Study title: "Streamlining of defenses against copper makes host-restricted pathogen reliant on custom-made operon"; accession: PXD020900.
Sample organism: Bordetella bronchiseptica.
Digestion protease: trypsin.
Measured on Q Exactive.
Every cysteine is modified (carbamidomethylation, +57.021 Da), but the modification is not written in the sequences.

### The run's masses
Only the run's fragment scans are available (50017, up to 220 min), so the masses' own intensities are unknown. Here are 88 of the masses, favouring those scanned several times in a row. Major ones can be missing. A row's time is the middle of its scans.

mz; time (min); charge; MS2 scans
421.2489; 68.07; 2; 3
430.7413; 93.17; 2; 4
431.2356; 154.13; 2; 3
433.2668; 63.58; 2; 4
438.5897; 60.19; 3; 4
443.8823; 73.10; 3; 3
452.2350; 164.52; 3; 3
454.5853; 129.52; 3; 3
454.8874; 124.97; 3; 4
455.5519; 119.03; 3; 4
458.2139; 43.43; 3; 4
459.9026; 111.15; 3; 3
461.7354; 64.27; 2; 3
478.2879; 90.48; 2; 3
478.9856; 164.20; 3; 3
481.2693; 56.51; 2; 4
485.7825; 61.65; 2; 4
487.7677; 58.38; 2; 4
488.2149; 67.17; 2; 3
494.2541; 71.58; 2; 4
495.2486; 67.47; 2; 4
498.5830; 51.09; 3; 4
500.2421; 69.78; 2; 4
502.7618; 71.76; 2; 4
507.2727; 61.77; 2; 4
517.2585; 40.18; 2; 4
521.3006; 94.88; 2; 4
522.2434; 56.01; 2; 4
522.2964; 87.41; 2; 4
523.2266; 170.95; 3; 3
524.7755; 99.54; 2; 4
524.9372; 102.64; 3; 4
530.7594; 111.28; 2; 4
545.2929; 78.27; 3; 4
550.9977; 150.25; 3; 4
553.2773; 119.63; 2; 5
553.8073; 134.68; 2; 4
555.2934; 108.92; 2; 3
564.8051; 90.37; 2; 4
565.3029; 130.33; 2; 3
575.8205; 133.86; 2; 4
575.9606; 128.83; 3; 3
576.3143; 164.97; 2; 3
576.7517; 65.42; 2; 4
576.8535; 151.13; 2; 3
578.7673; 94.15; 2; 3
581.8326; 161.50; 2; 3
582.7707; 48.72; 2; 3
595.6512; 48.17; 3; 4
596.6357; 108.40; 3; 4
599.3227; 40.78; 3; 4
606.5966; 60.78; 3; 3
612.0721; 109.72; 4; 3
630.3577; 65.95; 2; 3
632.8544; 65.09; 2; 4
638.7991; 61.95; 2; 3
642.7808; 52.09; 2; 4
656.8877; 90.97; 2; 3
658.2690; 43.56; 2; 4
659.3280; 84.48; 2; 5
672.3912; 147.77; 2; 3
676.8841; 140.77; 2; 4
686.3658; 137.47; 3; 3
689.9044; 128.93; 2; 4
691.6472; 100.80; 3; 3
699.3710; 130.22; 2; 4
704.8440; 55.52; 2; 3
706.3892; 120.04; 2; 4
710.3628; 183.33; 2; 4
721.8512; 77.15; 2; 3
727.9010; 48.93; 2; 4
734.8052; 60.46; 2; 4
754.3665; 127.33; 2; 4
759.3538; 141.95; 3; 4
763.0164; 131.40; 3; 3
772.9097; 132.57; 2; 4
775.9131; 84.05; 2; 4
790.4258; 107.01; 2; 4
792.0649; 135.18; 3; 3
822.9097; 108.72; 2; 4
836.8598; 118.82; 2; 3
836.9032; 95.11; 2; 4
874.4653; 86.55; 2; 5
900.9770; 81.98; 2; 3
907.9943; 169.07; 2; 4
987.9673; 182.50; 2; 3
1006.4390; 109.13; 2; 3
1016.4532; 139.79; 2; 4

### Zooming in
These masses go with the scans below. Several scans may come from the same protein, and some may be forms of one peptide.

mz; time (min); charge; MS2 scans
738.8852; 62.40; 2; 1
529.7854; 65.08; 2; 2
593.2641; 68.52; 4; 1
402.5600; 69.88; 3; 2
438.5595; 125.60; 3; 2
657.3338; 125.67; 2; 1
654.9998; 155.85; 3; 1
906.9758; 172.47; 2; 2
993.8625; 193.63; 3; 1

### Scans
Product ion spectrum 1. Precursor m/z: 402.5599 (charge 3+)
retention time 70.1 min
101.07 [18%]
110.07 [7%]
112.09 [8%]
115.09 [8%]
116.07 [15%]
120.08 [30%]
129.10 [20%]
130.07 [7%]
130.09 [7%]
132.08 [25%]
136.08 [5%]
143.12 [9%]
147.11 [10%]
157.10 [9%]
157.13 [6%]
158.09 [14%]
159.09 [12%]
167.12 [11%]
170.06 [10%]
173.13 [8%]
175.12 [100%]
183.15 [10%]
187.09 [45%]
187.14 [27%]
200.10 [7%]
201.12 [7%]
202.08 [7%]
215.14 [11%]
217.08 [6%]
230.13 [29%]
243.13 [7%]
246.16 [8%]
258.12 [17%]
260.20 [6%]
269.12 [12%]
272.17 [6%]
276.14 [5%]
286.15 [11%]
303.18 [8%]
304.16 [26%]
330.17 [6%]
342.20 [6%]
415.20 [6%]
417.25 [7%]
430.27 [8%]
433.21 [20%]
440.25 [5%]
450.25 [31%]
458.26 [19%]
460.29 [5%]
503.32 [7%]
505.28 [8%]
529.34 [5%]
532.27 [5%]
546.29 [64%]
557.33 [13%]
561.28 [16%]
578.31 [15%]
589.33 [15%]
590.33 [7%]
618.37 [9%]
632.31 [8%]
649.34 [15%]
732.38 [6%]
Best hit: KSEIVAQFQR [confident]
From: Small ribosomal subunit protein uS15 (rpsO, Q7WCP9)
Ion assignments: 101.07 Imm-Q, 112.09 Imm-R-NH3, 120.08 Imm-F, 158.09 y1-NH3, 175.12 y1, 286.15 y2-NH3, 303.18 y2, 330.17 int SEI, 342.20 int EIV, 430.27 a4, 440.25 b4-H2O, 450.25 y3, 458.26 b4, 529.34 a5, 557.33 b5, 561.28 y4-NH3, 578.31 y4, 632.31 y5-NH3, 649.34 y5

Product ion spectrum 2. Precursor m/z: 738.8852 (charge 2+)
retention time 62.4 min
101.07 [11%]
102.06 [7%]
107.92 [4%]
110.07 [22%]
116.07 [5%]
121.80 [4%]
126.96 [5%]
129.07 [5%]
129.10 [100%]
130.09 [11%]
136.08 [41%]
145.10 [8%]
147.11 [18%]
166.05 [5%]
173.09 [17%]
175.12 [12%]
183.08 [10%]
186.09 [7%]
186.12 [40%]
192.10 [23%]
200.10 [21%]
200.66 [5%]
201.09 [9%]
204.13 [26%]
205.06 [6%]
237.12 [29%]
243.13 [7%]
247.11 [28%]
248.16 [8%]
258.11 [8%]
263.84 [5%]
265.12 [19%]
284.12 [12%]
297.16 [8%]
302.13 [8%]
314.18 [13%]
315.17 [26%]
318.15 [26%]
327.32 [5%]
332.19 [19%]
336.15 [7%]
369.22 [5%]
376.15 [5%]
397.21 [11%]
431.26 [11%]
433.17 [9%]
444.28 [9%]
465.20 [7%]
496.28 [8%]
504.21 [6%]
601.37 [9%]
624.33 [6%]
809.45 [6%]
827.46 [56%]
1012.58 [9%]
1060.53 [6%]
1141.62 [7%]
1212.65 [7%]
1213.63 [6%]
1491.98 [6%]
Best hit: YTAEGKPEGLVQGK [confident]
From: FMN-dependent NADH:quinone oxidoreductase (azoR, Q7WFP6)
Ion assignments: 101.07 Imm-Q, 102.06 Imm-E, 129.10 y1-H2O, 130.09 y1-NH3, 136.08 Imm-Y, 145.10 int TA-CO, 147.11 y1, 173.09 int TA, 183.08 int AE-H2O, 186.09 int QG, 186.12 y2-H2O, 201.09 int AE, 204.13 y2, 237.12 a2, 247.11 b2-H2O, 258.11 int AEG, 265.12 b2, 284.12 int PEG, 302.13 int TAE, 314.18 y3-H2O, 315.17 y3-NH3, 318.15 b3-H2O, 332.19 y3, 336.15 b3, 397.21 int PEGL, 431.26 y4, 465.20 b4, 496.28 int PEGLV, 504.21 b5-H2O, 601.37 y6, 624.33 int PEGLVQ, 809.45 y8-H2O, 827.46 y8, 1012.58 y10, 1141.62 y11

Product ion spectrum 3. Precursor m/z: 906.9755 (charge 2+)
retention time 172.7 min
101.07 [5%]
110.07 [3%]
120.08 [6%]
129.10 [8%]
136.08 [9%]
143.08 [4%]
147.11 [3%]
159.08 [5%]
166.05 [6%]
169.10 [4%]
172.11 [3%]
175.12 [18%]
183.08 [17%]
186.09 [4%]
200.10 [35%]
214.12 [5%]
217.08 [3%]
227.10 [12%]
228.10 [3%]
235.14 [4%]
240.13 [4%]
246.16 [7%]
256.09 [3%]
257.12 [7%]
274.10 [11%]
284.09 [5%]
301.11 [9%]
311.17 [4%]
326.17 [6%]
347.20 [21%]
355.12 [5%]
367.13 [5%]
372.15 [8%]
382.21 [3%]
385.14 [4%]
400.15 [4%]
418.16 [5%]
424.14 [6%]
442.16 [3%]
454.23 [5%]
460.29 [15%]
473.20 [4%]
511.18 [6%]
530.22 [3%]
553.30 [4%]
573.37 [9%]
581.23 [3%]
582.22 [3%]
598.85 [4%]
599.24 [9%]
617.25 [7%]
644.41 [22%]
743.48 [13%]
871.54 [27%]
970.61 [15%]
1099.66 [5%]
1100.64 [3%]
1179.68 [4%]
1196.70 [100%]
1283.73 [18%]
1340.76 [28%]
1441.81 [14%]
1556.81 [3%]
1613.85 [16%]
Best hit: AQGDTGSPEVQVALLTAR [confident]
From: Small ribosomal subunit protein uS15 (rpsO, Q7WCP9)
Ion assignments: 101.07 Imm-Q, 159.08 int TG, 172.11 a2, 175.12 y1, 183.08 b2-NH3, 186.09 int QG, 200.10 b2, 217.08 int DT, 227.10 int PE, 246.16 y2, 256.09 int GDT-H2O, 257.12 b3, 274.10 int GDT, 301.11 int QGD, 326.17 int PEV, 347.20 y3, 355.12 b4-NH3, 372.15 b4, 454.23 int PEVQ, 460.29 y4, 473.20 b5, 530.22 b6, 553.30 int PEVQV, 573.37 y5, 598.85 y11++, 599.24 b7-H2O, 617.25 b7, 644.41 y6, 743.48 y7, 871.54 y8, 970.61 y9, 1099.66 y10, 1179.68 y11-NH3, 1196.70 y11, 1283.73 y12, 1340.76 y13, 1441.81 y14, 1613.85 y16

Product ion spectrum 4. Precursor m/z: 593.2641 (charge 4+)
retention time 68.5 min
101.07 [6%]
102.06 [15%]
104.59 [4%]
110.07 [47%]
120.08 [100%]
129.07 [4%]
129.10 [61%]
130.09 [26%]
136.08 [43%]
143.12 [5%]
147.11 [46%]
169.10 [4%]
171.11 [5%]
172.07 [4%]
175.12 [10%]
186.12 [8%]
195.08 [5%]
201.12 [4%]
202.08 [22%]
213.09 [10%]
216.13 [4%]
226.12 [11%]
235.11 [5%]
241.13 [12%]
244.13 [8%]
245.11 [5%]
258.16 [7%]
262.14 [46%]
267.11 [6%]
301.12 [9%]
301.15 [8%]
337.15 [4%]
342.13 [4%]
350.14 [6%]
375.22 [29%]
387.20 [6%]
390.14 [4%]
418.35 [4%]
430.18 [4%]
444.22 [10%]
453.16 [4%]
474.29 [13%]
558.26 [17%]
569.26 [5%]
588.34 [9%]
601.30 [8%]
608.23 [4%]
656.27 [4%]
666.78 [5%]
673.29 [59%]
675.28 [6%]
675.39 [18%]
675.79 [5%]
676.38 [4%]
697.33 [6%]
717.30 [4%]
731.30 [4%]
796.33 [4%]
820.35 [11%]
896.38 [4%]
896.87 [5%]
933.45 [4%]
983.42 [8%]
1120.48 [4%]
Best hit: no reliable match

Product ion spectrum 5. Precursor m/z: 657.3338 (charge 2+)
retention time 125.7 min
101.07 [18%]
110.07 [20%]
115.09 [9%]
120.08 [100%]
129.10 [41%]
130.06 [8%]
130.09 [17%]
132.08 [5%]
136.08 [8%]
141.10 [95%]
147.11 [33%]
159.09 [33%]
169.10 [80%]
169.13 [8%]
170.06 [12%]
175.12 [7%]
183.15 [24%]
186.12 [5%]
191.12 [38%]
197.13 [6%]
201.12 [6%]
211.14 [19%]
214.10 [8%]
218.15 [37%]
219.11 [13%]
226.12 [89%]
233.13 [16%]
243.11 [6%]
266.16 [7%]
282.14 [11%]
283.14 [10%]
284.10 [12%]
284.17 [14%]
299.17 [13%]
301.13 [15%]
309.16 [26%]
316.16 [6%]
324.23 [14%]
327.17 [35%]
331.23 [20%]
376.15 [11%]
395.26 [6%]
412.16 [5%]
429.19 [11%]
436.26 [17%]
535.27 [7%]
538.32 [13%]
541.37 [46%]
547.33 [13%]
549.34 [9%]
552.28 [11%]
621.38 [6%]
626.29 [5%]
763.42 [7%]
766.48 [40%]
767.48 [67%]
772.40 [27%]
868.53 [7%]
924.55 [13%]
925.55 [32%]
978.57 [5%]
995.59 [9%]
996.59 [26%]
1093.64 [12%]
Best hit: WNQIPDYLHK [probable]
From: 2,4-dihydroxyhept-2-ene-1,7-dioic acid aldolase (hpaI, A0ABR4R855)
Ion assignments: 101.07 Imm-Q, 110.07 Imm-H, 129.10 y1-H2O, 130.09 y1-NH3, 136.08 Imm-Y, 147.11 y1, 159.09 Imm-W, 266.16 y2-H2O, 284.10 b2-NH3, 284.17 y2, 301.13 b2, 412.16 b3-NH3, 429.19 b3, 772.40 y6

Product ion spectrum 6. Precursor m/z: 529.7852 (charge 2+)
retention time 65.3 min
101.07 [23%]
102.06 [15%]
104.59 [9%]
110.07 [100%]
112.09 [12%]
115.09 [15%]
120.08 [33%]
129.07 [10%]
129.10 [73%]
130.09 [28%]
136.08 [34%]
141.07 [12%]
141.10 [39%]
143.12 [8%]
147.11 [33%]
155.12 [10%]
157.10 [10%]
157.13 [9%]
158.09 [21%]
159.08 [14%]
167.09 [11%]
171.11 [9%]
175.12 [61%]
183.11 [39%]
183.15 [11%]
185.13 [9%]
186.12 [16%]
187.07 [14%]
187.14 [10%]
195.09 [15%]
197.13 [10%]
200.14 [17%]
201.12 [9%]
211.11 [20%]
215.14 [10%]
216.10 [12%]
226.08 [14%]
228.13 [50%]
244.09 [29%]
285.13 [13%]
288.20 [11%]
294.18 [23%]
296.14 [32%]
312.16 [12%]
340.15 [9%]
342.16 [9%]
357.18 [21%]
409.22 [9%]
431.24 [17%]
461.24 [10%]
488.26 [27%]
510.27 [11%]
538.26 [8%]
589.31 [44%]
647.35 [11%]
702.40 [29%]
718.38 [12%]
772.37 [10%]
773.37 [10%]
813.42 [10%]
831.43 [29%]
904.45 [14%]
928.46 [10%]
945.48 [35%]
Best hit: INELTGHFK [confident]
From: Small ribosomal subunit protein uS15 (rpsO, Q7WCP9)
Ion assignments: 102.06 Imm-E, 110.07 Imm-H, 120.08 Imm-F, 129.10 y1-H2O, 130.09 y1-NH3, 141.07 int TG-H2O, 147.11 y1, 159.08 int TG, 167.09 int GH-CO, 187.14 int LT-CO, 195.09 int GH, 197.13 int LT-H2O, 200.14 a2, 211.11 b2-NH3, 215.14 int LT, 216.10 int NE-CO, 226.08 int NE-H2O, 228.13 b2, 244.09 int NE, 285.13 int HF, 294.18 y2, 296.14 int TGH, 340.15 b3-NH3, 342.16 int GHF, 357.18 b3, 409.22 int LTGH, 431.24 y3, 488.26 y4, 589.31 y5, 702.40 y6, 813.42 y7-H2O, 831.43 y7, 928.46 y8-NH3, 945.48 y8

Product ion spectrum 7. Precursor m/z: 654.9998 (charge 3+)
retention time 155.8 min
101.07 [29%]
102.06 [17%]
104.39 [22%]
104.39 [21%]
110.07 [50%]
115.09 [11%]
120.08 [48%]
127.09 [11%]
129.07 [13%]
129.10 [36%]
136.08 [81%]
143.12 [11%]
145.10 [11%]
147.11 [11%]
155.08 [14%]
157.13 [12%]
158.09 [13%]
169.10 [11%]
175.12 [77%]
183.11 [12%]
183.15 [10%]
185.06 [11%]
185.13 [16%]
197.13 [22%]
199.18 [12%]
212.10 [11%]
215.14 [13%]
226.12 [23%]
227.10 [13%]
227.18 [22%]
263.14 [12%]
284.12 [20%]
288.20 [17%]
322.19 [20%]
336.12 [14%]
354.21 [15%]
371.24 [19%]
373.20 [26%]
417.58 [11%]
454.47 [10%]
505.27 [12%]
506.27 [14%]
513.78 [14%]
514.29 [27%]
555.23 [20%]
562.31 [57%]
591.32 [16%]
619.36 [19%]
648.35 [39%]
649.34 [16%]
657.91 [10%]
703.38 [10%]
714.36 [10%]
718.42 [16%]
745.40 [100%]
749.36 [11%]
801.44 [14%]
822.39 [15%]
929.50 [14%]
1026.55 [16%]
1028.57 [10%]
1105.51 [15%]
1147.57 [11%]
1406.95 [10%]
Best hit: SWSGHVPAPEGLPGGYPVR [probable]
From: N-acetyltransferase YedL (L490_0866, A0ABR4RGQ2)
Ion assignments: 102.06 Imm-E, 110.07 Imm-H, 127.09 int PG-CO, 136.08 Imm-Y, 155.08 int PG, 158.09 y1-NH3, 169.10 int PA, 175.12 y1, 197.13 int VP, 212.10 int PGG, 227.10 int PE, 284.12 int PEG, 354.21 y3-NH3, 371.24 y3, 373.20 y7++, 555.23 b5, 591.32 y5, 648.35 y6, 745.40 y7, 822.39 b8, 1026.55 y10-H2O, 1105.51 b11

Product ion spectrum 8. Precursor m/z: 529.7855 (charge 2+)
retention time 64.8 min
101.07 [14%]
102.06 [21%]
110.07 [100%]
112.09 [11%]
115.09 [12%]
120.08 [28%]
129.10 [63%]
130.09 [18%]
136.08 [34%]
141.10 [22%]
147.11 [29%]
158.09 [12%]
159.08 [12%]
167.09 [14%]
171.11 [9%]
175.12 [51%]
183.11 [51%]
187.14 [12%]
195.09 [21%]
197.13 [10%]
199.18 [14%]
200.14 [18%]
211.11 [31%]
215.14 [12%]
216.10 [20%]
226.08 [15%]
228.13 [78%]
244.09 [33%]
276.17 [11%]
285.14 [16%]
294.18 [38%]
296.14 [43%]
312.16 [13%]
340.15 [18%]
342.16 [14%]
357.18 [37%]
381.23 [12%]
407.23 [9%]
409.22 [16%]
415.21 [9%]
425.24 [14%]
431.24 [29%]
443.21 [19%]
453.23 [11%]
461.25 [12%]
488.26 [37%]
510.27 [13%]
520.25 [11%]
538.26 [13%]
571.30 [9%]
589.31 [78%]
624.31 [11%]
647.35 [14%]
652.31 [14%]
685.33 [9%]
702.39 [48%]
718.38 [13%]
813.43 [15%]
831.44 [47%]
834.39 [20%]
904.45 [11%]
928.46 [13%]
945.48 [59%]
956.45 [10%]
The same precursor as scan 6. The peaks in common include scan 6's y1, y2, y3, y4, y5, y6, y7 and y8.
Best hit: INELTGHFK [confident]
From: Small ribosomal subunit protein uS15 (rpsO, Q7WCP9)
Ion assignments: 102.06 Imm-E, 110.07 Imm-H, 120.08 Imm-F, 129.10 y1-H2O, 130.09 y1-NH3, 147.11 y1, 159.08 int TG, 167.09 int GH-CO, 187.14 int LT-CO, 195.09 int GH, 197.13 int LT-H2O, 200.14 a2, 211.11 b2-NH3, 215.14 int LT, 216.10 int NE-CO, 226.08 int NE-H2O, 228.13 b2, 244.09 int NE, 276.17 y2-H2O, 285.14 int HF, 294.18 y2, 296.14 int TGH, 340.15 b3-NH3, 342.16 int GHF, 357.18 b3, 409.22 int LTGH, 431.24 y3, 443.21 int TGHF, 488.26 y4, 571.30 y5-H2O, 589.31 y5, 702.39 y6, 813.43 y7-H2O, 831.44 y7, 928.46 y8-NH3, 945.48 y8

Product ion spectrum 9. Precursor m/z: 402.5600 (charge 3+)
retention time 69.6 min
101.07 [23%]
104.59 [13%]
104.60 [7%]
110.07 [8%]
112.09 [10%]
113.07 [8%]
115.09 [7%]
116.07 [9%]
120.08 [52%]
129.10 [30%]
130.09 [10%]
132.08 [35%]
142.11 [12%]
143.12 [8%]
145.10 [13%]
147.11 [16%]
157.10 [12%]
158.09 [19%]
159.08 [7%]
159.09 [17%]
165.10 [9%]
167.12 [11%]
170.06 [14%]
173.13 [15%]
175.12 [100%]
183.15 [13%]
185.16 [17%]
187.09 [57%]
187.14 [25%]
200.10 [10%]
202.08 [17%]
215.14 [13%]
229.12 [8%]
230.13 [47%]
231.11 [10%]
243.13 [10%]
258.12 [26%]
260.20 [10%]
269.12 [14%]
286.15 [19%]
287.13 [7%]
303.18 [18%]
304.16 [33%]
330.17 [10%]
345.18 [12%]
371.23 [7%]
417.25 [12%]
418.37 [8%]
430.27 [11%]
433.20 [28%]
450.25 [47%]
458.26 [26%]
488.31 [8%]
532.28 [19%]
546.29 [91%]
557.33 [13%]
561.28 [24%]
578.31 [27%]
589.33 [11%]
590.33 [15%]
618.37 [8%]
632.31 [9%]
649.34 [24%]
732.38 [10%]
The same precursor as scan 1. Shared peaks include scan 1's b4, b5, y1, y2, y3, y4 and y5.
Best hit: KSEIVAQFQR [confident]
From: Small ribosomal subunit protein uS15 (rpsO, Q7WCP9)
Ion assignments: 101.07 Imm-Q, 112.09 Imm-R-NH3, 120.08 Imm-F, 158.09 y1-NH3, 175.12 y1, 286.15 y2-NH3, 303.18 y2, 330.17 int SEI, 345.18 b3, 430.27 a4, 450.25 y3, 458.26 b4, 557.33 b5, 561.28 y4-NH3, 578.31 y4, 632.31 y5-NH3, 649.34 y5

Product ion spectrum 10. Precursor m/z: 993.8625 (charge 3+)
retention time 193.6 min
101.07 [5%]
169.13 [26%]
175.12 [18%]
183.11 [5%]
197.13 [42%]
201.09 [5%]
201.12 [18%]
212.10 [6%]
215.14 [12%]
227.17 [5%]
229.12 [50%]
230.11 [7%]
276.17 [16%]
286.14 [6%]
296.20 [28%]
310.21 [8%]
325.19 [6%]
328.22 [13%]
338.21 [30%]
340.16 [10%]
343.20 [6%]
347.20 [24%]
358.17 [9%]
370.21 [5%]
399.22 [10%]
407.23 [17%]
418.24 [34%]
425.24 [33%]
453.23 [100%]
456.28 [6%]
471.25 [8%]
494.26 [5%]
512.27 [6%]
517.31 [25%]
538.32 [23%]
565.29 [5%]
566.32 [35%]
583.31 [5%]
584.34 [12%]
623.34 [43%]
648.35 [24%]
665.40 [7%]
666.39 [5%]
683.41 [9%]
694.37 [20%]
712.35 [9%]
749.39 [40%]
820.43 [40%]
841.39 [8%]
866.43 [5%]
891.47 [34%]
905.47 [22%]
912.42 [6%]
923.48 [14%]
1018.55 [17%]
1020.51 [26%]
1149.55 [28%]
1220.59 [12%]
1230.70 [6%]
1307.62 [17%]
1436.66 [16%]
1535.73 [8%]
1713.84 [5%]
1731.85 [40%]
Best hit: (-17.03)-QILDIGAQTLLVPVVESAEEAATMVAATR [confident]
From: 2,4-dihydroxyhept-2-ene-1,7-dioic acid aldolase (hpaI, A0ABR4R855)
Ion assignments: 101.07 Imm-Q, 175.12 y1, 197.13 a2, 201.09 int AE, 201.12 int LD-CO, 212.10 int QT-H2O, 215.14 int TL, 227.17 int IL, 229.12 int LD, 230.11 int QT, 276.17 y2, 286.14 int DIG, 296.20 int VPV, 310.21 a3, 325.19 int QTL-H2O, 328.22 int TLL, 338.21 b3, 343.20 int QTL, 347.20 y3, 358.17 int GAQT, 370.21 int IGAQ, 399.22 int LDIG, 418.24 y4, 425.24 a4, 453.23 b4, 456.28 int QTLL, 512.27 int PVVES, 517.31 y5, 538.32 a5, 566.32 b5, 583.31 int PVVESA, 623.34 b6, 648.35 y6, 694.37 b7, 749.39 y7, 820.43 y8, 866.43 y17++, 891.47 y9, 905.47 b9-H2O, 923.48 b9, 1018.55 b10-H2O, 1020.51 y10, 1149.55 y11, 1220.59 y12, 1230.70 b12-H2O, 1307.62 y13, 1436.66 y14, 1535.73 y15, 1713.84 y17-H2O, 1731.85 y17

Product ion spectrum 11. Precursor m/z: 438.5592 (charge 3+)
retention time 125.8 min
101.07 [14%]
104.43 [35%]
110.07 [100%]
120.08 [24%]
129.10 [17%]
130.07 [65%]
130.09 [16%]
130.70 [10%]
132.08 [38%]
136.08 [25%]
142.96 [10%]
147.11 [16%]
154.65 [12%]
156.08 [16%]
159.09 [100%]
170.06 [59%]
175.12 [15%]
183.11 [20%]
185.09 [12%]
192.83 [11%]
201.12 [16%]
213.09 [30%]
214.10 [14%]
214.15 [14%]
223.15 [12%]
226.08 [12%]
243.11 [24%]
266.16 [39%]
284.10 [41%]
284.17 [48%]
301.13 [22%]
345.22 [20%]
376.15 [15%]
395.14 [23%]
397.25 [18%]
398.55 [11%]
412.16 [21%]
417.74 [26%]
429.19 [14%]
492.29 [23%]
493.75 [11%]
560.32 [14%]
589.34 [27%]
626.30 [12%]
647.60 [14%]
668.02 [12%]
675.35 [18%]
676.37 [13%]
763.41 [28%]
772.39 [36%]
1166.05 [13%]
The same neutral mass as scan 5, at another charge and at about the same time. The peaks in common include scan 5's b2, b3, y1, y2 and y6.
Best hit: WNQIPDYLHK [confident]
From: 2,4-dihydroxyhept-2-ene-1,7-dioic acid aldolase (hpaI, A0ABR4R855)
Ion assignments: 101.07 Imm-Q, 110.07 Imm-H, 129.10 y1-H2O, 130.09 y1-NH3, 136.08 Imm-Y, 147.11 y1, 159.09 Imm-W, 266.16 y2-H2O, 284.10 b2-NH3, 284.17 y2, 301.13 b2, 397.25 y3, 412.16 b3-NH3, 429.19 b3, 560.32 y4, 626.30 int PDYLH, 675.35 y5, 772.39 y6

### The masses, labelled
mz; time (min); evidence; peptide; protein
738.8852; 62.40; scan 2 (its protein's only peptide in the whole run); YTAEGKPEGLVQGK; azoR (rests on one peptide)
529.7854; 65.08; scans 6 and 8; INELTGHFK; rpsO
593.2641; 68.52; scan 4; unknown; -
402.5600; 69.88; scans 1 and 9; KSEIVAQFQR; rpsO
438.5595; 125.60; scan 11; WNQIPDYLHK; hpaI
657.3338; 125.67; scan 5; WNQIPDYLHK; hpaI
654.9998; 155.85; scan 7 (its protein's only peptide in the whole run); SWSGHVPAPEGLPGGYPVR; N-acetyltransferase YedL (A0ABR4RGQ2) (rests on one peptide)
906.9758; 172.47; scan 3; AQGDTGSPEVQVALLTAR; rpsO
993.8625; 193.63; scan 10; (-17.03)-QILDIGAQTLLVPVVESAEEAATMVAATR; hpaI

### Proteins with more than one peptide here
- Scans 1, 3, 6, 8 and 9: 3 peptides of Small ribosomal subunit protein uS15 (rpsO, Q7WCP9). These scans cover residues 8-44 of its 89 residues.
- Scans 5, 10 and 11: 2 peptides of 2,4-dihydroxyhept-2-ene-1,7-dioic acid aldolase (hpaI, A0ABR4R855). These scans cover residues 84-112 and 131-140 of its 267 residues.